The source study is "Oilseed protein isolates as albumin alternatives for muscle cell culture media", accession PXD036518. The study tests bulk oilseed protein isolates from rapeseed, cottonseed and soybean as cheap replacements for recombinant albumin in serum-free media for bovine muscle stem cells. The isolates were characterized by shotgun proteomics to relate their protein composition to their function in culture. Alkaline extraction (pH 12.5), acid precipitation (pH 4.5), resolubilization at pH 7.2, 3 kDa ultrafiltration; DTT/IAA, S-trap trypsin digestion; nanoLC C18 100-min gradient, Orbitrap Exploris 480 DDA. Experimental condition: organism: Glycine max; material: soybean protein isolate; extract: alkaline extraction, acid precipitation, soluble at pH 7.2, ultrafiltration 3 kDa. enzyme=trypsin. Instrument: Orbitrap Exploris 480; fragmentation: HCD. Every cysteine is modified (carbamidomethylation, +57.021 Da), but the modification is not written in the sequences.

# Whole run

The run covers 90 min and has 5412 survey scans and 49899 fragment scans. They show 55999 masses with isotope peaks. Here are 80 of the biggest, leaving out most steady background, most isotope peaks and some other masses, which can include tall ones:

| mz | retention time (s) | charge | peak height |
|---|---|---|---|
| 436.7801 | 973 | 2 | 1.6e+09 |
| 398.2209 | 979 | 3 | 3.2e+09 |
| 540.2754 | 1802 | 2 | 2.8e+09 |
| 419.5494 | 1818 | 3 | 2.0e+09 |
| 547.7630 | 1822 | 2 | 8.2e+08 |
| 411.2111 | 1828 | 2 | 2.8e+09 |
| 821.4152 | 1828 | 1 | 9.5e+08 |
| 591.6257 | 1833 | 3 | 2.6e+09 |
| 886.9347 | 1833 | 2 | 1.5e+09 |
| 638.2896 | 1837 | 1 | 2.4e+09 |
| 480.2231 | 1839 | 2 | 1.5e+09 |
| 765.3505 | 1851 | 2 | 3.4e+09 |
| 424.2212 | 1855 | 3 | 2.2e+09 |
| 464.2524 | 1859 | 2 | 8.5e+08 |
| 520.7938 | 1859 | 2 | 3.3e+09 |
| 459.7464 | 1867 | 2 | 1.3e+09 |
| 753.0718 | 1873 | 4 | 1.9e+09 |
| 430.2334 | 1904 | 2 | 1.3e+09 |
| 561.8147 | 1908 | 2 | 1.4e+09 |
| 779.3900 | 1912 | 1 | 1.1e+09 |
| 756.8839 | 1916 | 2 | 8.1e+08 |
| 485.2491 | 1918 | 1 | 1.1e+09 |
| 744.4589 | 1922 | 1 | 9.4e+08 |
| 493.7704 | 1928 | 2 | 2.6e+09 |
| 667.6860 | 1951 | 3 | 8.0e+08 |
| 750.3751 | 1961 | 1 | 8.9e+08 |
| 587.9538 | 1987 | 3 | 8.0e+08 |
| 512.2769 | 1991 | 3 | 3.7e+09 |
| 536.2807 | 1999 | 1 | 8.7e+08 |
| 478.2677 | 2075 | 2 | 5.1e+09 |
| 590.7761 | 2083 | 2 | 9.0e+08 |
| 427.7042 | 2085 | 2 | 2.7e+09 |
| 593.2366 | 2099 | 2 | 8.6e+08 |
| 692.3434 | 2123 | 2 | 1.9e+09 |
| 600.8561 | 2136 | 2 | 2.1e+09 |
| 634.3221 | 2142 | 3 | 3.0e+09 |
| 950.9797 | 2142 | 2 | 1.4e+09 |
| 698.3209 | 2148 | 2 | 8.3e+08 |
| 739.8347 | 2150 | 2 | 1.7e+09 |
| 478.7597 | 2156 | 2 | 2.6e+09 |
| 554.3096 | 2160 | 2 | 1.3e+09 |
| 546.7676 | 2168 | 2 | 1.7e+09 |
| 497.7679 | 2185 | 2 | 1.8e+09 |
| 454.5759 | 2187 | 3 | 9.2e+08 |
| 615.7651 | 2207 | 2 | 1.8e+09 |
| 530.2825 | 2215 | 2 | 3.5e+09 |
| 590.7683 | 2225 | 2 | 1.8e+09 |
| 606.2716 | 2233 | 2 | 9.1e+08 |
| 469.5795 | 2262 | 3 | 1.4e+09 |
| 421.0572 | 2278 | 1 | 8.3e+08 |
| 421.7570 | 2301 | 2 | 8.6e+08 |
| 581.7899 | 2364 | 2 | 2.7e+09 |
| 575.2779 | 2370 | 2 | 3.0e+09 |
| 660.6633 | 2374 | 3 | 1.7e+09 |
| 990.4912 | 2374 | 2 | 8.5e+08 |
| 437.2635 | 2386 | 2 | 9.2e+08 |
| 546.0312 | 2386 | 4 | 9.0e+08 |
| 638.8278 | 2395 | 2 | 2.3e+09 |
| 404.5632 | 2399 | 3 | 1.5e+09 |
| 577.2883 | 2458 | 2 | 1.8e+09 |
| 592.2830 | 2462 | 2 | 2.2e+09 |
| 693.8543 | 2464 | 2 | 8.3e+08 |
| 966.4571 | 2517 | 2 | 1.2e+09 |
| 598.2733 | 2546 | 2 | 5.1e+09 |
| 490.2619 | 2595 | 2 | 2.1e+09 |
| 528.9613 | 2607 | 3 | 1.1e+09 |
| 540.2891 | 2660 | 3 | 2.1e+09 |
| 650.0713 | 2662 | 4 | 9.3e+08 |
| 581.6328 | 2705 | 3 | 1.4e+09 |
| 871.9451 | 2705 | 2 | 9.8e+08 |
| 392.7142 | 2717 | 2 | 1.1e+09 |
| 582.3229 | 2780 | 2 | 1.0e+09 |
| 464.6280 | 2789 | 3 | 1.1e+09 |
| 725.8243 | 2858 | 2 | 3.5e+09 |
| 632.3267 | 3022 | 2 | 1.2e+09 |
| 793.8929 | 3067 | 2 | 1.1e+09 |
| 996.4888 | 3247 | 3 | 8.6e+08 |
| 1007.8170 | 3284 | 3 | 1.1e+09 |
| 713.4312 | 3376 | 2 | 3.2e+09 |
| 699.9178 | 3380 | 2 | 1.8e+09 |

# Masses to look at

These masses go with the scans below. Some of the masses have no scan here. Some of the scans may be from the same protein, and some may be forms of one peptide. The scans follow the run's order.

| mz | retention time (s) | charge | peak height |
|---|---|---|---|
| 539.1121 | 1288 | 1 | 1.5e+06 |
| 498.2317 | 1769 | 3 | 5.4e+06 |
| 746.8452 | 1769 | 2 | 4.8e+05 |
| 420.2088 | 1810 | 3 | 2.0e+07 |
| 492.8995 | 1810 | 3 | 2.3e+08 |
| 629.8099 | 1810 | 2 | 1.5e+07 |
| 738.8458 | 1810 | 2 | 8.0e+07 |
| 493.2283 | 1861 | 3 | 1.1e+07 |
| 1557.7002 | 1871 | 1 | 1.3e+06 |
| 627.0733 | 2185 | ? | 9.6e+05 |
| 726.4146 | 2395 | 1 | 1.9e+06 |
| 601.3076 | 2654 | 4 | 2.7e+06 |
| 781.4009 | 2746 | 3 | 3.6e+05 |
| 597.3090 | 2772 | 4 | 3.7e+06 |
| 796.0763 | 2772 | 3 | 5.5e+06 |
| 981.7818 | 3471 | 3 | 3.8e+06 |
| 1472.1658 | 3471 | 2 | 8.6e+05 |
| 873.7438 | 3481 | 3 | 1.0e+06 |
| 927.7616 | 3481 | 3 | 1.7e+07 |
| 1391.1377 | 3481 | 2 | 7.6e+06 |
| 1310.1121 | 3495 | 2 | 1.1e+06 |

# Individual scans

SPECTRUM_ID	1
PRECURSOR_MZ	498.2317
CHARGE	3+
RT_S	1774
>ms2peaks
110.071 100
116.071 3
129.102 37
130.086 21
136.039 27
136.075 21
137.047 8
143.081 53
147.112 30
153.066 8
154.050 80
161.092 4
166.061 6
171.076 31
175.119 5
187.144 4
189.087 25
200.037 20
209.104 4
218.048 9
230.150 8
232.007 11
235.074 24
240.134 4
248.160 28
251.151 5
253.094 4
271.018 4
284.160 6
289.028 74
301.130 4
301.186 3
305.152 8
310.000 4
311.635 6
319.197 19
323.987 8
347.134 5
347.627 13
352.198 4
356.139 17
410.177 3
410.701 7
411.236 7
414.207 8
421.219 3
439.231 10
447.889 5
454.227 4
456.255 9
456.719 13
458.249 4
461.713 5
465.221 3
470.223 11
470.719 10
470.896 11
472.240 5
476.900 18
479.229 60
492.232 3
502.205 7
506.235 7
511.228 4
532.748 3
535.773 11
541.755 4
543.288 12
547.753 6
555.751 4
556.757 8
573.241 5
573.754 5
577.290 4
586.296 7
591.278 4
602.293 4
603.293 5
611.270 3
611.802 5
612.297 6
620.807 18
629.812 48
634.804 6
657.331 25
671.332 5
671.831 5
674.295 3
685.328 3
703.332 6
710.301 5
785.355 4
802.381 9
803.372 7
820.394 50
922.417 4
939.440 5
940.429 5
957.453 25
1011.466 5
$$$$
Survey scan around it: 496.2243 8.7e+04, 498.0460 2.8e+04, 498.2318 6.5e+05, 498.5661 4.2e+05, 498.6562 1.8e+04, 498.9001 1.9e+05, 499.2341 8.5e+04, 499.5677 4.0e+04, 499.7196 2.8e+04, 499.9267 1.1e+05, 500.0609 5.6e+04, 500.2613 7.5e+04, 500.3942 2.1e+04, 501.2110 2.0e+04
Proposed sequence: SM[Oxidation]STIHYNSHATK
Estimated confidence: firm
Ions assigned: imm. H at 110.071, y8^2+ at 479.229, y7 at 820.394, y11^2+ at 629.812, y1-H2O at 129.102, b2-CH4SO at 171.076, y1 at 147.112, y2 at 248.160, y6 at 657.331, internal ST at 189.087, y8 at 957.453, b2 at 235.074, imm. Y at 136.075, y1-NH3 at 130.086, y3 at 319.197, y11-H2O^2+ at 620.807, precursor-CH4SO^3+ at 476.900, y5 at 543.288, y8-H2O^2+ at 470.223, y9^2+ at 535.773, y8-NH3^2+ at 470.719, y4-NH3 at 439.231, y7-H2O at 802.381, y4 at 456.255, y2-H2O at 230.150, y7-NH3 at 803.372, y10^2+ at 586.296, y7^2+ at 410.701, internal HYNS at 502.205, y12^2+ at 703.332, y8-H2O at 939.440, y12-CH4SO^2+ M+1 at 671.831, y8-NH3 at 940.429, internal IH at 251.151, b5-CH4SO at 472.240, y12-CH4SO^2+ at 671.332, internal ST-CO at 161.092, internal HY at 301.130, y10-H2O^2+ at 577.290, internal HA at 209.104, internal TIH at 352.198, internal NSHA at 410.177, precursor-H2O^3+ at 492.232, y2-NH3^2+ at 116.071, y3-H2O at 301.186

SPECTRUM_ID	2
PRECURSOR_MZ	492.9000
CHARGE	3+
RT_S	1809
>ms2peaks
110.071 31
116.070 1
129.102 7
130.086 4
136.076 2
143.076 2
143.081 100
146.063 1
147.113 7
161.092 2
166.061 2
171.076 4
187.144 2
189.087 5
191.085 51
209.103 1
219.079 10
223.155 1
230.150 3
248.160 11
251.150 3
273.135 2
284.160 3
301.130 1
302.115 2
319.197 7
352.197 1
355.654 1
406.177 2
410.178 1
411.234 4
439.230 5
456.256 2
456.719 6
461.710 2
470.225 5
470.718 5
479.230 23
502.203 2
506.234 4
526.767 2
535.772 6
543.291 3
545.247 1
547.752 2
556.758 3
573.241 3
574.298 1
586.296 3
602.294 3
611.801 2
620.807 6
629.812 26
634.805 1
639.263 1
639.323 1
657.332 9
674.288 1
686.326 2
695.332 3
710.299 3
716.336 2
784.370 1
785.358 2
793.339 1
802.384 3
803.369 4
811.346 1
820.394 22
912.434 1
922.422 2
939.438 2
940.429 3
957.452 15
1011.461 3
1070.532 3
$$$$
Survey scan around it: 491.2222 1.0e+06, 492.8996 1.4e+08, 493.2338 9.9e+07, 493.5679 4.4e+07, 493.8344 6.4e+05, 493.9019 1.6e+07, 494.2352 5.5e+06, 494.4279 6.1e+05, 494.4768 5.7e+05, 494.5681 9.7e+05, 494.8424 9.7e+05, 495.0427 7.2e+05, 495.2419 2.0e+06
Compared with scan 1, this peptide measures about 16.00 Da lighter. The peaks in common include scan 1's y5, y6, y7, y8, y8^2+, y9^2+, y10^2+ and y11^2+. Moved by the same mass, divided by the ion's charge: scan 1's b2 to 219.079, y12^2+ to 695.332.
Proposed sequence: SMSTIHYNSHATK
Estimated confidence: firm
Ions assigned: a2 at 191.085, imm. H at 110.071, y11^2+ at 629.812, y8^2+ at 479.230, y7 at 820.394, y8 at 957.452, y2 at 248.160, b2 at 219.079, y6 at 657.332, y1-H2O at 129.102, y1 at 147.113, y3 at 319.197, y9^2+ at 535.772, y11-H2O^2+ at 620.807, y8-NH3^2+ at 470.718, y4-NH3 at 439.230, internal ST at 189.087, y8-H2O^2+ at 470.225, y1-NH3 at 130.086, y7-NH3 at 803.369, internal ST-H2O at 171.076, y8-NH3 at 940.429, y10^2+ at 586.296, y5 at 543.291, y12^2+ at 695.332, y7-H2O at 802.384, internal IH at 251.150, y2-H2O at 230.150, y9 at 1070.532, internal ST-CO at 161.092, y8-H2O at 939.438, internal HYNS at 502.203, y4 at 456.256, y12-H2O^2+ at 686.326, internal HY-CO at 273.135, imm. Y at 136.076, y9-H2O^2+ at 526.767, internal HY at 301.130, internal NSHA at 410.178, internal HA at 209.103, internal TIH at 352.197, y2-NH3^2+ at 116.070, internal IH-CO at 223.155, y6-H2O at 639.323

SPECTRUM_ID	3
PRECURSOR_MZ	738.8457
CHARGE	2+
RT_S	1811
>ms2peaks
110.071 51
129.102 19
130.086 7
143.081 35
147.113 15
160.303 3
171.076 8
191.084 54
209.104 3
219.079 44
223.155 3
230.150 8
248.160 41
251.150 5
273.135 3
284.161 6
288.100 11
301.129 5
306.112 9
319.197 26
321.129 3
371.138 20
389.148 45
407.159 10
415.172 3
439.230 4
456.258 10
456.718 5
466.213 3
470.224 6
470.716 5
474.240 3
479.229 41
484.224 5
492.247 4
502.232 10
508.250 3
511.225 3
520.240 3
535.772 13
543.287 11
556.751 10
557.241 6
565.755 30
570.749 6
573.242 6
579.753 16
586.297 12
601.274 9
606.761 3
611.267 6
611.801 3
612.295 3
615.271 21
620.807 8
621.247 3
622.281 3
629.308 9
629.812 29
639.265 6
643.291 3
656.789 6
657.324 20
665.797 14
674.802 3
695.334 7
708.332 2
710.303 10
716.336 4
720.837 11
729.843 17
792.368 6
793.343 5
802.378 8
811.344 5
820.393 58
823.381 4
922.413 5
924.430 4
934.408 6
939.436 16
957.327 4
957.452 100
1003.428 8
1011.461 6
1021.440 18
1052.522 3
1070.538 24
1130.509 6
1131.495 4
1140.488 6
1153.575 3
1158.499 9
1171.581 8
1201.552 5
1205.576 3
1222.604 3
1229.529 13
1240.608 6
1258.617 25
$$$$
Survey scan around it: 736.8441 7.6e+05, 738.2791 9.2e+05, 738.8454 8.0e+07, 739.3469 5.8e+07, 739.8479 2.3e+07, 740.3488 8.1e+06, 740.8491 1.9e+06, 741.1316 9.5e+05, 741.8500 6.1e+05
The same neutral mass as scan 2, in a different charge state and at about the same time. Recurring here: scan 2's y7, y8, y8^2+, y9, y9^2+, y10^2+, y11^2+ and y12^2+.
Proposed sequence: SMSTIHYNSHATK
Estimated confidence: firm
Ions assigned: y8 at 957.452, y7 at 820.393, a2 at 191.084, imm. H at 110.071, b4-H2O at 389.148, b2 at 219.079, y8^2+ at 479.229, y2 at 248.160, y11^2+ at 629.812, y3 at 319.197, y11 at 1258.617, y9 at 1070.538, b11^2+ at 615.271, y6 at 657.324, y1-H2O at 129.102, b9 at 1021.440, precursor-H2O^2+ at 729.843, b10^2+ at 579.753, y8-H2O at 939.436, y1 at 147.113, b12^2+ at 665.797, b11 at 1229.529, y9^2+ at 535.772, y10^2+ at 586.297, b3-H2O at 288.100, y5 at 543.287, y4 at 456.258, b4 at 407.159, b5-H2O at 502.232, b10 at 1158.499, b3 at 306.112, y10 at 1171.581, y2-H2O at 230.150, y11-H2O^2+ at 620.807, y7-H2O at 802.378, b9-H2O at 1003.428, y1-NH3 at 130.086, y12^2+ at 695.334, b8 at 934.408, a10 at 1130.509, b10-H2O at 1140.488, y11-H2O at 1240.608, b12-H2O^2+ at 656.789, y8-H2O^2+ at 470.224, b10-H2O^2+ at 570.749, y8-NH3^2+ at 470.716, internal IH at 251.150, internal HY at 301.129, a5 at 492.247, y4-NH3 at 439.230, y10-H2O at 1153.575, b5 at 520.240, internal HA at 209.104, b9^2+ at 511.225, b11-NH3^2+ at 606.761, y9-H2O at 1052.522, internal HYN at 415.172, internal IH-CO at 223.155, internal HY-CO at 273.135

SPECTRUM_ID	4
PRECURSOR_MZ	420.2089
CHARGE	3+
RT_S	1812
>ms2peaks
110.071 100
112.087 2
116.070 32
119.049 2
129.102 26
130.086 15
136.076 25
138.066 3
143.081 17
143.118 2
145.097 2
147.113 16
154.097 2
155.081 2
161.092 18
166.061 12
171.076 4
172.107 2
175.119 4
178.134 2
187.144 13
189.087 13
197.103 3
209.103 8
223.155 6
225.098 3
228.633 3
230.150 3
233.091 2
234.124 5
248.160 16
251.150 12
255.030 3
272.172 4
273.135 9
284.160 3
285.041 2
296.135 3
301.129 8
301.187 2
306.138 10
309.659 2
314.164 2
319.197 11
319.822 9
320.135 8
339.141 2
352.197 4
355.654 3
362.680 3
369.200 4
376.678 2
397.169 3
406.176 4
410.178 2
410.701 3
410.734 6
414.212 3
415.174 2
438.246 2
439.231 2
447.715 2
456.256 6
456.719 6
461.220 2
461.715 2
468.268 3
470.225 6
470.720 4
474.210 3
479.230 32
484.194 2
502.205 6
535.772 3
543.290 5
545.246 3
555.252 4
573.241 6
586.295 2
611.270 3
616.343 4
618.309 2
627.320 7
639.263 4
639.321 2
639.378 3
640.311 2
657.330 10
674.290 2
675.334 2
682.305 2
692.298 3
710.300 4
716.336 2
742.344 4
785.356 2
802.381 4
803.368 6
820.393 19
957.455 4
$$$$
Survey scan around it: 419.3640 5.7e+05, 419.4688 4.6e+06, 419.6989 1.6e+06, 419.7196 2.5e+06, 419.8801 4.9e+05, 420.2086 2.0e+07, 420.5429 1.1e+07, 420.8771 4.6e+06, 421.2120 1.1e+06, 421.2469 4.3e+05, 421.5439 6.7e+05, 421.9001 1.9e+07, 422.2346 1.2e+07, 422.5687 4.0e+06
Relative to scan 3, this peptide measures about 218.07 Da lighter. The two peak together, so the shorter may have broken off the longer in the ion source. Recurring here: that scan's y4, y5, y6, y7, y8, y8^2+, y9^2+ and y10^2+. Shifted by that mass, divided by the ion's charge: that scan's b4 to 189.087 (b2 here), b8 to 716.336 (b6 here), b9 to 803.368 (b7 here), b10^2+ to 470.720 (b8^2+ here).
Proposed sequence: STIHYNSHATK
Estimated confidence: firm
Ions assigned: imm. H at 110.071, y2-NH3^2+ at 116.070, y8^2+ at 479.230, y1-H2O at 129.102, imm. Y at 136.076, y7 at 820.393, a2 at 161.092, y1 at 147.113, y2 at 248.160, y1-NH3 at 130.086, b2 at 189.087, internal IH at 251.150, y3 at 319.197, y6 at 657.330, y8^3+ at 319.822, internal HY-CO at 273.135, internal HY at 301.129, internal HA at 209.103, internal HYNS at 502.205, y8-H2O^2+ at 470.225, y4 at 456.256, b7 at 803.368, internal IH-CO at 223.155, y5 at 543.290, y7-H2O at 802.381, internal TIH at 352.197, b8^2+ at 470.720, b2-H2O at 171.076, y8 at 957.455, internal SHA at 296.135, internal IHY at 414.212, y2-H2O at 230.150, b3-H2O at 284.160, internal SH at 225.098, y4^2+ at 228.633, y7^2+ at 410.701, internal SH-CO at 197.103, y9^2+ at 535.772, b7-H2O at 785.356, y3-H2O at 301.187, y10^2+ at 586.295, b4 at 439.231, b8-H2O^2+ at 461.715, internal NSHA at 410.178, internal NSH at 339.141, b6 at 716.336, internal HYN at 415.174, y6-H2O at 639.321, y6-NH3 at 640.311, y4-H2O at 438.246

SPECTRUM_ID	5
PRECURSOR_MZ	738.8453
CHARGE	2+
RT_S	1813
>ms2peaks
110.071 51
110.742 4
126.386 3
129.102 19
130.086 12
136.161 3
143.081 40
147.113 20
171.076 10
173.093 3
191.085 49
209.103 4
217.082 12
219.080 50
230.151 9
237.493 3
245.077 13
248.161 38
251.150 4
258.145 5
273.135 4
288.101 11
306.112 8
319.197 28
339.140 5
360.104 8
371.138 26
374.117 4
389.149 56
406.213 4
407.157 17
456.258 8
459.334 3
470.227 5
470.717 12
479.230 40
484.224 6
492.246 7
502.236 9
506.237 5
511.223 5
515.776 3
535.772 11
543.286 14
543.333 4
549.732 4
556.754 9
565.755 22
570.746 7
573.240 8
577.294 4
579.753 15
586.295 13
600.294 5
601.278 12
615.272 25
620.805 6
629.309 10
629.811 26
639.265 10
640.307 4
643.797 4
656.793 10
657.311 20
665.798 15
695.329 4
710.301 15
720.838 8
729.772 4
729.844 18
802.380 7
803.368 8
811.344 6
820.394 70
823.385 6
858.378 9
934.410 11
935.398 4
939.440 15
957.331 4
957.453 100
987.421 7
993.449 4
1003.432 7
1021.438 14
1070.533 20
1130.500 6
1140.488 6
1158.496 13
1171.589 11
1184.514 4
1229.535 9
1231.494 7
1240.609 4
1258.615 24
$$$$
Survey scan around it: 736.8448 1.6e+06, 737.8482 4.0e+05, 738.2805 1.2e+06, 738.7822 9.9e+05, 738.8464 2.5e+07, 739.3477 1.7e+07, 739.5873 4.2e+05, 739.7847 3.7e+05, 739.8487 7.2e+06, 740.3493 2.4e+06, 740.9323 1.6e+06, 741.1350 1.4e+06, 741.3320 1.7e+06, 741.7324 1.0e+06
The same precursor as scan 3 and at about the same time. The peaks in common include scan 3's y8^2+, y9, y9^2+, y10, y10^2+, y11, y11^2+ and y12^2+.
Proposed sequence: SMSTIHYNSHATK
Estimated confidence: firm
Ions assigned: y8 at 957.453, y7 at 820.394, b4-H2O at 389.149, imm. H at 110.071, b2 at 219.080, a2 at 191.085, y8^2+ at 479.230, y2 at 248.161, y3 at 319.197, y11^2+ at 629.811, b11^2+ at 615.272, y11 at 1258.615, y9 at 1070.533, y1 at 147.113, y1-H2O at 129.102, precursor-H2O^2+ at 729.844, b4 at 407.157, y8-H2O at 939.440, b10^2+ at 579.753, b12^2+ at 665.798, y5 at 543.286, b9 at 1021.438, b10 at 1158.496, y10^2+ at 586.295, y1-NH3 at 130.086, y8-NH3^2+ at 470.717, y10 at 1171.589, b3-H2O at 288.101, b8 at 934.410, y9^2+ at 535.772, b12-H2O^2+ at 656.793, b11 at 1229.535, b5-H2O at 502.236, y2-H2O at 230.151, b3 at 306.112, y7-NH3 at 803.368, y4 at 456.258, y7-H2O at 802.380, b10-H2O^2+ at 570.746, b9-H2O at 1003.432, b10-H2O at 1140.488, a10 at 1130.500, y11-H2O^2+ at 620.805, y8-H2O^2+ at 470.227, internal NSH at 339.140, b9^2+ at 511.223, a9 at 993.449, y10-H2O^2+ at 577.294, y12^2+ at 695.329, y11-H2O at 1240.609, internal HA at 209.103, internal IH at 251.150, y6-NH3 at 640.307, internal AT at 173.093

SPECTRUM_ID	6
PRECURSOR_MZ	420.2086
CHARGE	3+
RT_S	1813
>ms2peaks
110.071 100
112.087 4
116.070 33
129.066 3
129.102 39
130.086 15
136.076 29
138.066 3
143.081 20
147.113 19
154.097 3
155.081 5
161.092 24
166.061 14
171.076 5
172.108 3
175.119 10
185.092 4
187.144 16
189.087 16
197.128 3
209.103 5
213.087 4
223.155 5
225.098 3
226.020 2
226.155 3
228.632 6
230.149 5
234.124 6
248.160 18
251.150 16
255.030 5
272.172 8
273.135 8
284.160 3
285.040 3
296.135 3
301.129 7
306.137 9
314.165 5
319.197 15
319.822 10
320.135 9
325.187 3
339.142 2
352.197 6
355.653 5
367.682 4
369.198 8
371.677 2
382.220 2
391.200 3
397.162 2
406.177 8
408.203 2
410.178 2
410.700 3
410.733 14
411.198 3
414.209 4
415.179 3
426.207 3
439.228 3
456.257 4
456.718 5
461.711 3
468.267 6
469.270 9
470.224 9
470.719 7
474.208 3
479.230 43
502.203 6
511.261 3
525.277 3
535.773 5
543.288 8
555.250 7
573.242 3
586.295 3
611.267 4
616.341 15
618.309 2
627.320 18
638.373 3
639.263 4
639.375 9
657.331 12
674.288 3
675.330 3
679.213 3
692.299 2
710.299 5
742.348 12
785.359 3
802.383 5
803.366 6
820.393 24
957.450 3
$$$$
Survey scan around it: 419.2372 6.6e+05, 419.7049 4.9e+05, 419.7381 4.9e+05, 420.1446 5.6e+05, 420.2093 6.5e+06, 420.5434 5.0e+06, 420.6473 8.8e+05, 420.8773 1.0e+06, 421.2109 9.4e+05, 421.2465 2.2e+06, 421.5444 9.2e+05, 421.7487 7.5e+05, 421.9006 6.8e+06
Same precursor as scan 4 and at about the same time. The peaks in common include scan 4's y6, y7, y7^2+, y8, y8^2+, y8^3+, y9^2+ and y10^2+.
Proposed sequence: STIHYNSHATK
Estimated confidence: firm
Ions assigned: imm. H at 110.071, y8^2+ at 479.230, y1-H2O at 129.102, y2-NH3^2+ at 116.070, imm. Y at 136.076, y7 at 820.393, a2 at 161.092, y1 at 147.113, y2 at 248.160, b2 at 189.087, internal IH at 251.150, y1-NH3 at 130.086, y3 at 319.197, y6 at 657.331, y8^3+ at 319.822, y8-H2O^2+ at 470.224, y5 at 543.288, internal HY-CO at 273.135, internal HY at 301.129, b8^2+ at 470.719, internal HYNS at 502.203, b7 at 803.366, y4^2+ at 228.632, internal TIH at 352.197, y9^2+ at 535.773, internal IH-CO at 223.155, y7-H2O at 802.383, y2-H2O at 230.149, internal HA at 209.103, b2-H2O at 171.076, y4 at 456.257, precursor-H2O^3+ at 414.209, b8-H2O^2+ at 461.711, b7-H2O at 785.359, b4 at 439.228, b3-H2O at 284.160, y8 at 957.450, y10^2+ at 586.295, internal SHA at 296.135, y10^3+ at 391.200, internal SH at 225.098, y7^2+ at 410.700, y5-H2O at 525.277, internal NSH at 339.142, internal NSHA at 410.178

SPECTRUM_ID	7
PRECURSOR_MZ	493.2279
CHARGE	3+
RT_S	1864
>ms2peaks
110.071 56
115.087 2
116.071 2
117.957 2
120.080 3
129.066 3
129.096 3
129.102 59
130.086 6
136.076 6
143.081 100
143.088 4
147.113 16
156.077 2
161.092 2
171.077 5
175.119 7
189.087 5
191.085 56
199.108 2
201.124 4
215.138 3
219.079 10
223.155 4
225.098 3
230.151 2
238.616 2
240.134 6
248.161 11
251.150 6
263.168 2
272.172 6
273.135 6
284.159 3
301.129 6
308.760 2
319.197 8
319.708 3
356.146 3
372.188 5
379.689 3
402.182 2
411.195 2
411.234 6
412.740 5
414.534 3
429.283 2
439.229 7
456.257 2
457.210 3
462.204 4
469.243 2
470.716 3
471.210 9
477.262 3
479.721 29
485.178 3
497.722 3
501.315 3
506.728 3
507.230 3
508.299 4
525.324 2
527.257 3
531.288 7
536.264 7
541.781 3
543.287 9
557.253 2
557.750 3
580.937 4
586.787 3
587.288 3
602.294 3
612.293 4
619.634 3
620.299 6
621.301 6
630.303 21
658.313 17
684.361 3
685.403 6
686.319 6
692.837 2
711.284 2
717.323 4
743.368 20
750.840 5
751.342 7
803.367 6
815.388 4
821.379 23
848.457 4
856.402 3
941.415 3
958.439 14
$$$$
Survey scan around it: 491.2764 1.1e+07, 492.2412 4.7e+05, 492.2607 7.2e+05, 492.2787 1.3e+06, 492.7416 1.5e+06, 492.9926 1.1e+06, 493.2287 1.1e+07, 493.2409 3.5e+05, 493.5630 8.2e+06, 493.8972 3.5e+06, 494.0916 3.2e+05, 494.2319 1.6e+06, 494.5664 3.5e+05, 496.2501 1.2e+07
Compared with scan 2, this peptide measures about 0.98 Da heavier. Shared peaks include scan 2's b2, y1, y2, y3, y4 and y5. Shifted by that mass, divided by the ion's charge: that scan's y6 to 658.313, y7 to 821.379, y8 to 958.439, y8^2+ to 479.721, y9^2+ to 536.264.
Proposed sequence: SMSTIHYN[Deamidated]SHATK
Estimated confidence: firm
Ions assigned: y1-H2O at 129.102, imm. H at 110.071, a2 at 191.085, y8^2+ at 479.721, y7 at 821.379, y11^2+ at 630.303, y6 at 658.313, y1 at 147.113, y8 at 958.439, y2 at 248.161, b2 at 219.079, y8-NH3^2+ at 471.210, y5 at 543.287, y3 at 319.197, y9^2+ at 536.264, y4-NH3 at 439.229, y11-H2O^2+ at 621.301, internal HY-CO at 273.135, y7-H2O at 803.367, imm. Y at 136.076, y1-NH3 at 130.086, internal IH at 251.150, internal HY at 301.129, internal ST-H2O at 171.077, internal ST at 189.087, internal IH-CO at 223.155, y10^2+ M+1 at 587.288, internal TI at 215.138, y10^2+ at 586.787, internal SH at 225.098, y8-NH3 at 941.415, y9-H2O^2+ at 527.257, y8-H2O^2+ at 470.716, y2-H2O at 230.151, y4 at 456.257, y2-NH3^2+ at 116.071, y7^2+ at 411.195, internal ST-CO at 161.092

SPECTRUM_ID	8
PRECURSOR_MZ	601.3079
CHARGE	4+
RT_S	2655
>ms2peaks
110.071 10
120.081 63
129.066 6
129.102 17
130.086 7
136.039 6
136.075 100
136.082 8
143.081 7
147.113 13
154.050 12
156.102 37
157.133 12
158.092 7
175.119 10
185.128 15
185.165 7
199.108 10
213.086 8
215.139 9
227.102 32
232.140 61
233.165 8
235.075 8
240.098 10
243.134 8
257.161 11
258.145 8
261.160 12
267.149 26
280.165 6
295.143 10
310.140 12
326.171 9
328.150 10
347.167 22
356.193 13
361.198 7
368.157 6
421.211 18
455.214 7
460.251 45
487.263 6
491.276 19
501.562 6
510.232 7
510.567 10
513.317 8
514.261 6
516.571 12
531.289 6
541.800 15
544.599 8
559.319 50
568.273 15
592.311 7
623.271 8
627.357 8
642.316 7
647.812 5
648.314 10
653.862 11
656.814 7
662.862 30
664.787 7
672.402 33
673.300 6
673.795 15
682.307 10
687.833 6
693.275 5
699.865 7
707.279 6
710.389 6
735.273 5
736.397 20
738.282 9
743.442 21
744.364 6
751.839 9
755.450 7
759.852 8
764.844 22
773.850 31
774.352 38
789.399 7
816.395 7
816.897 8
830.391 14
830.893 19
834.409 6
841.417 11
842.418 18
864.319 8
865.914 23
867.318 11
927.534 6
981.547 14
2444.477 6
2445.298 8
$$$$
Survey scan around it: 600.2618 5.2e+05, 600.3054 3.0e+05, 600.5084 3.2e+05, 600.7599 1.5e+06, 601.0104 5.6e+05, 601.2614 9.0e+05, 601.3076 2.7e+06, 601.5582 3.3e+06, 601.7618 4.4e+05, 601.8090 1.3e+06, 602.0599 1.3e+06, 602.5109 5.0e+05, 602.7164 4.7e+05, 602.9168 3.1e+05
Proposed sequence: SM[Oxidation]STIHYNSHATK[Lactyl]IALVIDGR
Estimated confidence: fair
Ions assigned: imm. Y at 136.075, y2 at 232.140, y5 at 559.319, y4 at 460.251, b13^2+ M+1 at 774.352, y6 at 672.402, b13^2+ at 773.850, b15^2+ at 865.914, y3 at 347.167, b13-H2O^2+ at 764.844, y7 at 743.442, b14^2+ M+1 at 830.893, b12^2+ at 673.795, b14^2+ at 830.391, imm. H at 110.071, y1 at 175.119, b6-H2O^2+ at 328.150, b2 at 235.075, b11^2+ at 623.271, b12-H2O^2+ at 664.787, y1-NH3 at 158.092, b6 at 673.300, y5^2+ at 280.165

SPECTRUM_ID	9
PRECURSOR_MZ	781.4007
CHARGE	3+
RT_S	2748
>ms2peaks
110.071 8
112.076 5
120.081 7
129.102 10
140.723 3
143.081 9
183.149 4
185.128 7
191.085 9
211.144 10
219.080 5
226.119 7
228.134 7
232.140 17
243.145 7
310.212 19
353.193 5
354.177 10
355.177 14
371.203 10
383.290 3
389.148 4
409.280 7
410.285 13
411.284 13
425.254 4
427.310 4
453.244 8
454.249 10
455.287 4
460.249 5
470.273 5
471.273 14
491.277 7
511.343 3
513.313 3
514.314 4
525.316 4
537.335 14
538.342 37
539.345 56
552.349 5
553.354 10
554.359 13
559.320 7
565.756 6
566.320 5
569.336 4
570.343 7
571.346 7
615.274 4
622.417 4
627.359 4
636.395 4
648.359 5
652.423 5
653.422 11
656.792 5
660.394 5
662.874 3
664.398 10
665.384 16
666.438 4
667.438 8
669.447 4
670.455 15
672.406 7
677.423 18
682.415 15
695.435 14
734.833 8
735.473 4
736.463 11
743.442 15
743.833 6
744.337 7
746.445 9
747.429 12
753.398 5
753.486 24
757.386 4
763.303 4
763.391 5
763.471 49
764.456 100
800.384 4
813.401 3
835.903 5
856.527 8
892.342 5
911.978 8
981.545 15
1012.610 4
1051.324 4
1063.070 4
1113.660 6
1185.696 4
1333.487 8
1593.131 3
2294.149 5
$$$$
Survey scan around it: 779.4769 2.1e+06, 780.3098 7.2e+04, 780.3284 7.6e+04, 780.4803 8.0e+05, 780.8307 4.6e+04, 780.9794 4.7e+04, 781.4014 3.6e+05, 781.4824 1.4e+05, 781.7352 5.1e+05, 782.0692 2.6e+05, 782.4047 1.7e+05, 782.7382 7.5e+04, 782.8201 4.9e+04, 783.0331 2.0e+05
Proposed sequence: SMSTIHYNSHATK[Formyl]IALVIDGR
Estimated confidence: tentative
Ions assigned: y2 at 232.140, y7 at 743.442, a2 at 191.085, b13-H2O^2+ at 734.833, imm. H at 110.071, y8 at 856.527, y16^2+ at 911.978, y5 at 559.320, b13^2+ M+1 at 744.337, y6 at 672.406, y10 at 1113.660, b13^2+ at 743.833, b12-H2O^2+ at 656.792, y14-NH3^2+ at 753.398, b15^2+ at 835.903, b2 at 219.080, y4 at 460.249, b14^2+ at 800.384, b11^2+ at 615.274, y9 at 1012.610, b4-H2O at 389.148

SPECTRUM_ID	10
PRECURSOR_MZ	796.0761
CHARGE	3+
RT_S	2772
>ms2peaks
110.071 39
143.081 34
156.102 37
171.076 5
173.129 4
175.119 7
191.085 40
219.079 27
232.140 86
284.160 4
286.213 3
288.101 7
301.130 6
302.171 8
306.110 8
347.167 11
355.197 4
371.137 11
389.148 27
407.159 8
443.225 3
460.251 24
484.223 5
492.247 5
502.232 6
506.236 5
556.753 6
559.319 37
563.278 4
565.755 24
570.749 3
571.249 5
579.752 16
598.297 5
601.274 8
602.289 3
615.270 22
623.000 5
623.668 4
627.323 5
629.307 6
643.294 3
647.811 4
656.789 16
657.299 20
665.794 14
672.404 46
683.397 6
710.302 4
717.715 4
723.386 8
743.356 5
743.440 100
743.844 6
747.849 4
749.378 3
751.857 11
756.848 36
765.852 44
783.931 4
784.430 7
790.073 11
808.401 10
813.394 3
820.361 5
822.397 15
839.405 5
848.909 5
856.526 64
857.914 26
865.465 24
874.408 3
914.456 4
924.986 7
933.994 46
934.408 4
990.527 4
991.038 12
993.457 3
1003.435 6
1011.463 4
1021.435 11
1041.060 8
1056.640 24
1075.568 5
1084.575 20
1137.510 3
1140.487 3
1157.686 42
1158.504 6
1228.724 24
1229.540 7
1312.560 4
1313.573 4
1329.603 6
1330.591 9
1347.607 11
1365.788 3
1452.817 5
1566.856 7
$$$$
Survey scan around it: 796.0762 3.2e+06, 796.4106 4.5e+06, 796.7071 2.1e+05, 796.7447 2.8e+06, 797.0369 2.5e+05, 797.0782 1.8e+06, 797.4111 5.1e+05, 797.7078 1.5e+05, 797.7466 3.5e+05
Relative to scan 2, the neutral mass is about 909.53 Da heavier. The peaks in common include that scan's b2. Moved by the same mass: that scan's y1 to 1056.640 (y9 here), y2 to 1157.686 (y10 here), y3 to 1228.724 (y11 here), y4 to 1365.788 (y12 here), y5 to 1452.817 (y13 here).
Proposed sequence: SMSTIHYNSHATK[Lactyl]IALVIDGR
Estimated confidence: fair
Ions assigned: y7 at 743.440, y2 at 232.140, y8 at 856.526, y6 at 672.404, y16^2+ at 933.994, b13^2+ at 765.852, y10 at 1157.686, a2 at 191.085, imm. H at 110.071, y5 at 559.319, b13-H2O^2+ at 756.848, b2 at 219.079, b4-H2O at 389.148, b15^2+ at 857.914, y9 at 1056.640, y15^2+ at 865.465, y11 at 1228.724, y4 at 460.251, b11^2+ at 615.270, y19^2+ at 1084.575, b6 at 657.299, b12-H2O^2+ at 656.789, b10^2+ at 579.752, b14^2+ at 822.397, b12^2+ at 665.794, y3 at 347.167, b9 at 1021.435, precursor-H2O^3+ at 790.073, b12 at 1330.591, b3 at 306.110, y19^3+ at 723.386, y18^2+ at 1041.060, b4 at 407.159, internal TK[Lactyl] at 302.171, y14 at 1566.856, b11 at 1229.540, y1 at 175.119, y16-H2O^2+ at 924.986, b3-H2O at 288.101, b10 at 1158.504, a6 at 629.307, b9-H2O at 1003.435, b5-H2O at 502.232, y12^2+ at 683.397, internal HY at 301.130, y19-H2O^2+ at 1075.568, y13 at 1452.817, b7 at 820.361, b15-H2O^2+ at 848.909, b16^2+ at 914.456, y17^2+ at 990.527, internal TK[Lactyl]-H2O at 284.160, y14^2+ at 783.931, b8 at 934.408, y12 at 1365.788, y4-NH3 at 443.225, b14-H2O^2+ at 813.394, b10-H2O at 1140.487, b10-H2O^2+ at 570.749

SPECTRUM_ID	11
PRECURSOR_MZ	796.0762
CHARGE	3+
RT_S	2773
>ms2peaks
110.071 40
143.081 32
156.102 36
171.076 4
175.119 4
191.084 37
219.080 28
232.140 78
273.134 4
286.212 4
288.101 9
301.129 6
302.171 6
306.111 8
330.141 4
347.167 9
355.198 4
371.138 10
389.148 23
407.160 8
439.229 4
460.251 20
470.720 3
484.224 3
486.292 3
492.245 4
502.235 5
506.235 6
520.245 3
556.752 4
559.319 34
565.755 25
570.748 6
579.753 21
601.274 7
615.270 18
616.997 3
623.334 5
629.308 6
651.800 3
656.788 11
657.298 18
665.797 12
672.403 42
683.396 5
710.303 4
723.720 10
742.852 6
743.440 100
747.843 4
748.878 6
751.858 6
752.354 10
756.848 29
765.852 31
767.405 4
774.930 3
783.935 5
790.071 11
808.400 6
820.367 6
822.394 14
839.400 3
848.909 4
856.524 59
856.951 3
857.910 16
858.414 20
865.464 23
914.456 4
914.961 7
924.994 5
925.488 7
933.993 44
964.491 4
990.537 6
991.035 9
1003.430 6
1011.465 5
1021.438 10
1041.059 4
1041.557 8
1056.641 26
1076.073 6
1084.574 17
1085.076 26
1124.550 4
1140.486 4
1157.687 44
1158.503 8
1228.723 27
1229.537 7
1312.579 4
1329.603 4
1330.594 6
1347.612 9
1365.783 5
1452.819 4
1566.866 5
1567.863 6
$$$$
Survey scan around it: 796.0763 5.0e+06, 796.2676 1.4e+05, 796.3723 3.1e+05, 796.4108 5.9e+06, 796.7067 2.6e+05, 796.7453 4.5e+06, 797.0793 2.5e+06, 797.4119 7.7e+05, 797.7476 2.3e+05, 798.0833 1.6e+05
Against scan 2, the neutral mass is about 909.53 Da heavier. Shared peaks include scan 2's b2. Shifted by that mass: scan 2's y1 to 1056.641 (y9 here), y2 to 1157.687 (y10 here), y3 to 1228.723 (y11 here), y4 to 1365.783 (y12 here), y5 to 1452.819 (y13 here).
Proposed sequence: SMSTIHYNSHATK[Lactyl]IALVIDGR
Estimated confidence: fair
Ions assigned: y7 at 743.440, y2 at 232.140, y8 at 856.524, y10 at 1157.687, y16^2+ at 933.993, y6 at 672.403, imm. H at 110.071, a2 at 191.084, y5 at 559.319, b13^2+ at 765.852, b13-H2O^2+ at 756.848, b2 at 219.080, y11 at 1228.723, y19^2+ M+1 at 1085.076, y9 at 1056.641, b4-H2O at 389.148, y15^2+ at 865.464, b10^2+ at 579.753, b15^2+ M+1 at 858.414, y4 at 460.251, b6 at 657.298, b11^2+ at 615.270, y19^2+ at 1084.574, b15^2+ at 857.910, b14^2+ at 822.394, b12^2+ at 665.797, precursor-H2O^3+ at 790.071, b12-H2O^2+ at 656.788, b9 at 1021.438, y17^2+ M+1 at 991.035, y3 at 347.167, b3-H2O at 288.101, b10 at 1158.503, b3 at 306.111, b4 at 407.160, y18^2+ M+1 at 1041.557, y16-NH3^2+ at 925.488, b11 at 1229.537, b16^2+ M+1 at 914.961, b7 at 820.367, y17^2+ at 990.537, b9-H2O at 1003.430, internal TK[Lactyl] at 302.171, b10-H2O^2+ at 570.748, internal HY at 301.129, y14 M+1 at 1567.863, b12 at 1330.594, a6 at 629.308, y14^2+ at 783.935, y16-H2O^2+ at 924.994, y12^2+ at 683.396, y12 at 1365.783, y14 at 1566.866, b5-H2O at 502.235, a5 at 492.245, y18^2+ at 1041.059, b16^2+ at 914.456, y13 at 1452.819, y1 at 175.119, b12-H2O at 1312.579, internal STIH at 439.229, b15-H2O^2+ at 848.909, y3-NH3 at 330.141, b10-H2O at 1140.486, internal HY-CO at 273.134, b5 at 520.245, y15-NH3^2+ at 856.951, internal ATK[Lactyl]I at 486.292, y14-H2O^2+ at 774.930

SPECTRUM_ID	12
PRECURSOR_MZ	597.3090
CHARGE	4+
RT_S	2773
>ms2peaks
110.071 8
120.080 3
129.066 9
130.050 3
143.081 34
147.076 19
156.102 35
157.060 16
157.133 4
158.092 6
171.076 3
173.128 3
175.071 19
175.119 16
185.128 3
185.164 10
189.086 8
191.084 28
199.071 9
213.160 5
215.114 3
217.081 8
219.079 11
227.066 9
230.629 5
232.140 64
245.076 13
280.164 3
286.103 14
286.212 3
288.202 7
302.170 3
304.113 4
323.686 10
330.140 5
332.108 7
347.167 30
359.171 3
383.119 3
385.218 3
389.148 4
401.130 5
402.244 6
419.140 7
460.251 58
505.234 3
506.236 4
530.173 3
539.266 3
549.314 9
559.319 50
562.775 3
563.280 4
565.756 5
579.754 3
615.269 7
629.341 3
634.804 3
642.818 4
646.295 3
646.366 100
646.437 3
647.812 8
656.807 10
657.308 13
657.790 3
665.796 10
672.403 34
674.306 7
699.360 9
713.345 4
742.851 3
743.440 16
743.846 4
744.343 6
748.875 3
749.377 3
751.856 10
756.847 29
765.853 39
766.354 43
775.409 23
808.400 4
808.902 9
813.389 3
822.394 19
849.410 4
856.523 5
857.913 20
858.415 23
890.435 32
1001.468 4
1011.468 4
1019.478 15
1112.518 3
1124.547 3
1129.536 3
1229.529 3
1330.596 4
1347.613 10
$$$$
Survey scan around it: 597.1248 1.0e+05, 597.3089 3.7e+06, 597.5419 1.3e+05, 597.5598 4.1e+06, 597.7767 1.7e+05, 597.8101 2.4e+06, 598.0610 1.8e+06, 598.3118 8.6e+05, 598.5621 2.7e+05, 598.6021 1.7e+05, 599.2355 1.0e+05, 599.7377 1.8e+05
Relative to scan 3, this peptide measures about 909.53 Da heavier. Shared peaks include that scan's b2, b10^2+, b11, b11^2+ and b12^2+.
Proposed sequence: SMSTIHYNSHATK[Lactyl]IALVIDGR
Estimated confidence: fair
Ions assigned: y2 at 232.140, y4 at 460.251, y5 at 559.319, b13^2+ M+1 at 766.354, b13^2+ at 765.853, y6 at 672.403, y3 at 347.167, b13-H2O^2+ at 756.847, a2 at 191.084, b15^2+ M+1 at 858.415, b15^2+ at 857.913, b14^2+ at 822.394, y7 at 743.440, y1 at 175.119, b2 at 219.079, internal LV-CO at 185.164, b12^2+ at 665.796, internal ST at 189.086, imm. H at 110.071, b11^2+ at 615.269, y1-NH3 at 158.092, y3-NH3 at 330.140, y8 at 856.523, internal LV at 213.160, y4^2+ at 230.629, internal IA-CO at 157.133, b4-H2O at 389.148, b10^2+ at 579.754, y2-NH3 at 215.114, b11 at 1229.529, internal IA at 185.128, b14-H2O^2+ at 813.389, internal TK[Lactyl] at 302.170, y5^2+ at 280.164, internal ST-H2O at 171.076

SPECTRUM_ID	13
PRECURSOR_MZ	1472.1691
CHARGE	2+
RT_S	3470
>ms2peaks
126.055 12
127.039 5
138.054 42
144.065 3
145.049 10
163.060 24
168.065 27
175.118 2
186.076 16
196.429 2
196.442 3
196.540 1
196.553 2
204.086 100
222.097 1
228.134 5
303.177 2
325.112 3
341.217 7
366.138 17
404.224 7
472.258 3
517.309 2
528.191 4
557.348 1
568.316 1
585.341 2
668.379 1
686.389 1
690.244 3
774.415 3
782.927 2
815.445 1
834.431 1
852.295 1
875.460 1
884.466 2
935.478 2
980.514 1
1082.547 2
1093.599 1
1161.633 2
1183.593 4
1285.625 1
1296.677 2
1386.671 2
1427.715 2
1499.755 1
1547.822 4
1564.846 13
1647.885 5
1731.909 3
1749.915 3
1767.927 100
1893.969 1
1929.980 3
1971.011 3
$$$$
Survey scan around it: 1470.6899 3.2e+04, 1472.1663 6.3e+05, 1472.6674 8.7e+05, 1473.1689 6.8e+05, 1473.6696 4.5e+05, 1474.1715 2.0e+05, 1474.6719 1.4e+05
Proposed sequence: LNLMLTFTN[Glycan:HexNAc2Hex6]ITQR
Estimated confidence: good
Ions assigned: Y1 at 1767.927, HexNAc oxonium at 204.086, HexNAc fragment oxonium at 138.054, HexNAc-2H2O oxonium at 168.065, HexHexNAc oxonium at 366.138, HexNAc-H2O oxonium at 186.076, Y0 at 1564.846, y3 at 404.224, b3 at 341.217, b2 at 228.134, Hex2HexNAc oxonium at 528.191, b4 at 472.258, HexNAc fragment oxonium at 144.065, Y2 at 1971.011, y1 at 175.118, b5 at 585.341, y4 at 517.309, Y1^2+ at 884.466, y2 at 303.177, b10 at 1161.633, Y0^2+ at 782.927, y8 at 980.514, b6 at 686.389, b7-H2O at 815.445, b5-NH3 at 568.316, b6-H2O at 668.379, y9 at 1093.599, a5 at 557.348

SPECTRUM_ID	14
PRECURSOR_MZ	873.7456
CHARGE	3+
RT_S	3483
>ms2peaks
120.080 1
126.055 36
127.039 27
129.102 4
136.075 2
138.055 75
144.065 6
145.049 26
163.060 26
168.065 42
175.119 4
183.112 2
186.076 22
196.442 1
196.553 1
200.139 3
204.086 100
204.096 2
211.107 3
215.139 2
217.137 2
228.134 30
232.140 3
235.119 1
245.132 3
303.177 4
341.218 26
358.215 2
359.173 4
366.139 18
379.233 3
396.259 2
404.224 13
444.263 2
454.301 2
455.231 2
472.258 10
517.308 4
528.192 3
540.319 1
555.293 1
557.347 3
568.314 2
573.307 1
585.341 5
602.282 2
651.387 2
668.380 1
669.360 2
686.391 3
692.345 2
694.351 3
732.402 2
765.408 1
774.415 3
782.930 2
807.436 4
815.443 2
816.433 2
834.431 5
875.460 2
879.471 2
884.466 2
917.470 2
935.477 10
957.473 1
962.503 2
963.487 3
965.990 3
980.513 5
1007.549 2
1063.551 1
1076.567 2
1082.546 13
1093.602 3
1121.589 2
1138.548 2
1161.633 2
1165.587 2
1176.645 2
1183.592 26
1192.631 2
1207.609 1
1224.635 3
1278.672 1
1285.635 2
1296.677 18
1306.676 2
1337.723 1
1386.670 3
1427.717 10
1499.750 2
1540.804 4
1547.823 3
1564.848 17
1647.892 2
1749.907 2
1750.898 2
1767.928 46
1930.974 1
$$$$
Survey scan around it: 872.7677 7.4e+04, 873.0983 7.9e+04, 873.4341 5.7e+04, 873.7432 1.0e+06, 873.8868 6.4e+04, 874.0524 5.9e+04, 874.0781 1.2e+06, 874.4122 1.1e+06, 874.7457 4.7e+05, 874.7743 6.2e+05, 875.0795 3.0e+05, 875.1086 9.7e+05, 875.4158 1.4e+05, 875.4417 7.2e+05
Proposed sequence: LNLMLTFTN[Glycan:HexNAc2Hex4]ITQR
Estimated confidence: good
Ions assigned: HexNAc oxonium at 204.086, HexNAc fragment oxonium at 138.055, Y1 at 1767.928, HexNAc-2H2O oxonium at 168.065, b2 at 228.134, b3 at 341.218, HexNAc-H2O oxonium at 186.076, HexHexNAc oxonium at 366.139, Y0 at 1564.848, y3 at 404.224, b4 at 472.258, HexNAc fragment oxonium at 144.065, y8 at 980.513, b5 at 585.341, y1 at 175.119, y2 at 303.177, y4 at 517.308, internal NLM at 359.173, Hex2HexNAc oxonium at 528.192, y9 at 1093.602, b2-NH3 at 211.107, a2 at 200.139, b6 at 686.391, internal LM at 245.132, a5 at 557.347, y8-NH3 at 963.487, y10 at 1224.635, b5-NH3 at 568.314, a4 at 444.263, b7-H2O at 815.443, y7 at 879.471, Y1^2+ at 884.466, b4-NH3 at 455.231, b10 at 1161.633, internal LM-CO at 217.137, y11^2+ at 669.360, internal LT at 215.139, y8-H2O at 962.503, b7-NH3 at 816.433, y6 at 732.402, y9-NH3 at 1076.567, Y0^2+ at 782.930, b8-NH3 at 917.470, internal LML at 358.215, b6-H2O at 668.380, y11 at 1337.723, imm. F at 120.080, y10-NH3 at 1207.609

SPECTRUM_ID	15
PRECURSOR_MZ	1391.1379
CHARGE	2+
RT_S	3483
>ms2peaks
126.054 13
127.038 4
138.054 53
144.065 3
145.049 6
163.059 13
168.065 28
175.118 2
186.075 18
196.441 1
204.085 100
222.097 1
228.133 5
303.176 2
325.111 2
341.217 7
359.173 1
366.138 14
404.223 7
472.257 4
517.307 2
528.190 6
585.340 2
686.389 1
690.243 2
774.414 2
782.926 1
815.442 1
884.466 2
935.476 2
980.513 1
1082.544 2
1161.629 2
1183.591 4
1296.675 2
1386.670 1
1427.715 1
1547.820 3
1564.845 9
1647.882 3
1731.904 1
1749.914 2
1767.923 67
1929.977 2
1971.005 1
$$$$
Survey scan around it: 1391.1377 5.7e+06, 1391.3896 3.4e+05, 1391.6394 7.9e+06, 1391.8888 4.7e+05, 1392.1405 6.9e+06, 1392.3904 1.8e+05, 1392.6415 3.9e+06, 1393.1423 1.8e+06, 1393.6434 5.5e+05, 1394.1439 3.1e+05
Proposed sequence: LNLMLTFTN[Glycan:HexNAc2Hex5]ITQR
Estimated confidence: good
Ions assigned: HexNAc oxonium at 204.085, Y1 at 1767.923, HexNAc fragment oxonium at 138.054, HexNAc-2H2O oxonium at 168.065, HexNAc-H2O oxonium at 186.075, HexHexNAc oxonium at 366.138, Y0 at 1564.845, y3 at 404.223, b3 at 341.217, Hex2HexNAc oxonium at 528.190, b2 at 228.133, b4 at 472.257, HexNAc fragment oxonium at 144.065, y1 at 175.118, y2 at 303.176, b5 at 585.340, y4 at 517.307, b10 at 1161.629, Y1^2+ at 884.466, Y0^2+ at 782.926, y8 at 980.513, Y2 at 1971.005, b6 at 686.389, internal NLM at 359.173, b7-H2O at 815.442

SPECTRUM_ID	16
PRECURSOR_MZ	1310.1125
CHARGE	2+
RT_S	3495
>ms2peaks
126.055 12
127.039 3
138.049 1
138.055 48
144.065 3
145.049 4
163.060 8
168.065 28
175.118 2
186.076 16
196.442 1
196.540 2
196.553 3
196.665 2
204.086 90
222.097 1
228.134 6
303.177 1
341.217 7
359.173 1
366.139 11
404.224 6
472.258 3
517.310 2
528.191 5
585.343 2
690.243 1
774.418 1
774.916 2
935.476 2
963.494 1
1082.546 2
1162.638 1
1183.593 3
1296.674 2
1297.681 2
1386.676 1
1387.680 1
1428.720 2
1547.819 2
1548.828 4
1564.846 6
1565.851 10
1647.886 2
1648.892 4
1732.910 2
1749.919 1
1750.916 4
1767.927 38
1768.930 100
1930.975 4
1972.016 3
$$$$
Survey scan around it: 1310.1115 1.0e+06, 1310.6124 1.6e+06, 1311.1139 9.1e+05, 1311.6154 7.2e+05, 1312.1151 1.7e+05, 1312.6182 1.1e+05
Proposed sequence: LNLMLTFTN[Glycan:HexNAc2Hex4]ITQR
Estimated confidence: good
Ions assigned: HexNAc oxonium at 204.086, HexNAc fragment oxonium at 138.055, Y1 at 1767.927, HexNAc-2H2O oxonium at 168.065, HexNAc-H2O oxonium at 186.076, HexHexNAc oxonium at 366.139, Y0 M+1 at 1565.851, b3 at 341.217, b2 at 228.134, Y0 at 1564.846, y3 at 404.224, Hex2HexNAc oxonium at 528.191, b4 at 472.258, HexNAc fragment oxonium at 144.065, y1 at 175.118, y4 at 517.310, b5 at 585.343, y2 at 303.177, internal NLM at 359.173, y8-NH3 at 963.494

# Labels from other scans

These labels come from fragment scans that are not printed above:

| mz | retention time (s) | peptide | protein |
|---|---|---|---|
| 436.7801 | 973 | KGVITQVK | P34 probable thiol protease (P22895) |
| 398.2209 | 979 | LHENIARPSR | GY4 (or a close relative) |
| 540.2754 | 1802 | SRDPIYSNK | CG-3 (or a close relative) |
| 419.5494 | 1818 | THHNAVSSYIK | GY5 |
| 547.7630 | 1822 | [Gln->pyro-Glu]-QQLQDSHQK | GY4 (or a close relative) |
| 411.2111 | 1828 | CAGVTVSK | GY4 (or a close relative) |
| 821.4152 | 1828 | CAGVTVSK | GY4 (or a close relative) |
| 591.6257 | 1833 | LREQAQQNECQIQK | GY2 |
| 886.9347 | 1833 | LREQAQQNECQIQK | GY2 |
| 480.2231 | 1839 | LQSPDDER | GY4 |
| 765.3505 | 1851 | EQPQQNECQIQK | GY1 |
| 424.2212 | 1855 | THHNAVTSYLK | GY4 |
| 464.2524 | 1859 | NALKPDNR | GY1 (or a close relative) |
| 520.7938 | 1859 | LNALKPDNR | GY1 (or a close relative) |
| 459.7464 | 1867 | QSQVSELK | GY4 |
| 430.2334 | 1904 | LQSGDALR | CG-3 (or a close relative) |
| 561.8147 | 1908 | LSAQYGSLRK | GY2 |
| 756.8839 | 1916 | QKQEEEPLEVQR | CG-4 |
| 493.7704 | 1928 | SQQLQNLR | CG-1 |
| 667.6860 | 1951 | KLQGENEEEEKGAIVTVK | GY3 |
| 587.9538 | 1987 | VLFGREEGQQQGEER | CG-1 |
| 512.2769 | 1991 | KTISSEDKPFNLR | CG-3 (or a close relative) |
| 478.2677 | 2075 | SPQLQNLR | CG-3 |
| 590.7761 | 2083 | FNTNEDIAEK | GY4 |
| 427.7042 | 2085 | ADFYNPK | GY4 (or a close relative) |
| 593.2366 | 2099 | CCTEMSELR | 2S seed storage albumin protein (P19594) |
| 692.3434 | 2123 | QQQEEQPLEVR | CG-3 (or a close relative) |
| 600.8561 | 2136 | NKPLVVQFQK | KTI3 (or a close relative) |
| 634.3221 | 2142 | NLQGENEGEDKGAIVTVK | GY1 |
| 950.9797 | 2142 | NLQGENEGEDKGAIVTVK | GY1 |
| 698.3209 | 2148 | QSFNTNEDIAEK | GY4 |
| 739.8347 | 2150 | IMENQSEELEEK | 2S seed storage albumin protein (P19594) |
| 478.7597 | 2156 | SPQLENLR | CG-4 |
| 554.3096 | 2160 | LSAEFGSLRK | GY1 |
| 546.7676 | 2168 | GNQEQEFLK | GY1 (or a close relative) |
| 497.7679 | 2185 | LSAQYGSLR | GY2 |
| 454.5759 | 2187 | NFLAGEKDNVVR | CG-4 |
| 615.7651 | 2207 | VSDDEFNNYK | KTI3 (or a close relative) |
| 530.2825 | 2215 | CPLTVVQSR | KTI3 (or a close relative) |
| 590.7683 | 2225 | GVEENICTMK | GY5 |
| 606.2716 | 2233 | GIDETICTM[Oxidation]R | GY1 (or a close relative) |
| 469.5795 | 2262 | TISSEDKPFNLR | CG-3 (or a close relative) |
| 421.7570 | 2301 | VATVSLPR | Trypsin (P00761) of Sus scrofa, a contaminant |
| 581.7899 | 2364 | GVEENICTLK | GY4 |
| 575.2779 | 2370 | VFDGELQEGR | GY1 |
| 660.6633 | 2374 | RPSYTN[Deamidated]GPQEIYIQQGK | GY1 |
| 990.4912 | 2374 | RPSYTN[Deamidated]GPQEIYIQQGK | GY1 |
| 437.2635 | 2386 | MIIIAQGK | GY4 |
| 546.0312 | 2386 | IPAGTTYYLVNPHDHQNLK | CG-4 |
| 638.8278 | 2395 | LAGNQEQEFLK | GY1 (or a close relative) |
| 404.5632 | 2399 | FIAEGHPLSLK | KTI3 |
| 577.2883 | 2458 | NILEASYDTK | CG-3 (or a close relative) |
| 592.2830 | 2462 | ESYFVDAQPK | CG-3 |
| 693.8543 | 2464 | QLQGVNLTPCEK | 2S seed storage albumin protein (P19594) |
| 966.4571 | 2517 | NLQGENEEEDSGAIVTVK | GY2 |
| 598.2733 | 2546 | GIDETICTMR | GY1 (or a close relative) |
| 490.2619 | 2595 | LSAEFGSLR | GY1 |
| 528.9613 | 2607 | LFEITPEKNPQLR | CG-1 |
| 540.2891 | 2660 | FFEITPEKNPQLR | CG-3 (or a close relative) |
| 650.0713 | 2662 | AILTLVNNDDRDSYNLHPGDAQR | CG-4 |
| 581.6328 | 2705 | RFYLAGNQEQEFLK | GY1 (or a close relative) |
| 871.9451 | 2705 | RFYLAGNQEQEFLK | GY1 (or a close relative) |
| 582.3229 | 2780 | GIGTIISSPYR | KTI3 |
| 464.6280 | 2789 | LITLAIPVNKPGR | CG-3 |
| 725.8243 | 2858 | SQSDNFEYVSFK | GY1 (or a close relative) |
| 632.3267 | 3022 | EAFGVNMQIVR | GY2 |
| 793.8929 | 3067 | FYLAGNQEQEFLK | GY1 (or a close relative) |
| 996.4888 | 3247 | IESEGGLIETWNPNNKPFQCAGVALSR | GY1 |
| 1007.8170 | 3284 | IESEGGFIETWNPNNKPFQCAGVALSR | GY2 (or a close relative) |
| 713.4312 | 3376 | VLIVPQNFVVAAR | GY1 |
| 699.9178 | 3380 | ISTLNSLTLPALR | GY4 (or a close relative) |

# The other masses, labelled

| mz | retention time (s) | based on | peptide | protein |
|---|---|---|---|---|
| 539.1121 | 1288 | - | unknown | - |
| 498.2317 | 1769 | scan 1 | SM[Oxidation]STIHYNSHATK | SBP |
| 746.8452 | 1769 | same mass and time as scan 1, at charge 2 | SM[Oxidation]STIHYNSHATK | SBP |
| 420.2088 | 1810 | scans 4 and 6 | STIHYNSHATK | SBP |
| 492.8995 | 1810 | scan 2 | SMSTIHYNSHATK | SBP |
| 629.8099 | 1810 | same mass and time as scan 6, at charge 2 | STIHYNSHATK | SBP |
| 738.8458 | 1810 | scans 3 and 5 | SMSTIHYNSHATK | SBP |
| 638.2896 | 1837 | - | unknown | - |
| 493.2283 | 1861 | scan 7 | SMSTIHYN[Deamidated]SHATK | SBP |
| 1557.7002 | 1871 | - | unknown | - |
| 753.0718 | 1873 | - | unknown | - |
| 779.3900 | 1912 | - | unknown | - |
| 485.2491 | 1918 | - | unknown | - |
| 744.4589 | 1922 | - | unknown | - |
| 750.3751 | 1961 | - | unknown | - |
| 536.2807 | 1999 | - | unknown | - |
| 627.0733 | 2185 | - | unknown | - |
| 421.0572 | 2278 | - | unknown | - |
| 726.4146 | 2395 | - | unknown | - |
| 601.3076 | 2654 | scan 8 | SM[Oxidation]STIHYNSHATK[Lactyl]IALVIDGR (uncertain) | SBP, if the peptide is right |
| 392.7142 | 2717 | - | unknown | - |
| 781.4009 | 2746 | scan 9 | SMSTIHYNSHATK[Formyl]IALVIDGR (only a guess) | SBP, if the peptide is right |
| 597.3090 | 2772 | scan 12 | SMSTIHYNSHATK[Lactyl]IALVIDGR (uncertain) | SBP, if the peptide is right |
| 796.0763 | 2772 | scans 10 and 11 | SMSTIHYNSHATK[Lactyl]IALVIDGR (uncertain) | SBP, if the peptide is right |
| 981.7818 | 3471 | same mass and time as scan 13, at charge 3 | LNLMLTFTN[Glycan:HexNAc2Hex6]ITQR | SBP |
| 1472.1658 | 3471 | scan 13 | LNLMLTFTN[Glycan:HexNAc2Hex6]ITQR | SBP |
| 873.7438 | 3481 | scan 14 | LNLMLTFTN[Glycan:HexNAc2Hex4]ITQR | SBP |
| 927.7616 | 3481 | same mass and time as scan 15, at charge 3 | LNLMLTFTN[Glycan:HexNAc2Hex5]ITQR | SBP |
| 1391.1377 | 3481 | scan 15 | LNLMLTFTN[Glycan:HexNAc2Hex5]ITQR | SBP |
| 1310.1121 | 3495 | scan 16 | LNLMLTFTN[Glycan:HexNAc2Hex4]ITQR | SBP |

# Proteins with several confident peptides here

- Scans 1, 2, 3, 4, 5, 6, 7, 13, 14, 15 and 16: 3 peptides of Sucrose-binding protein (SBP, Q04672). These scans cover residues 344-369 of its 524 residues. Scans 8, 9, 10, 11 and 12 may belong here too.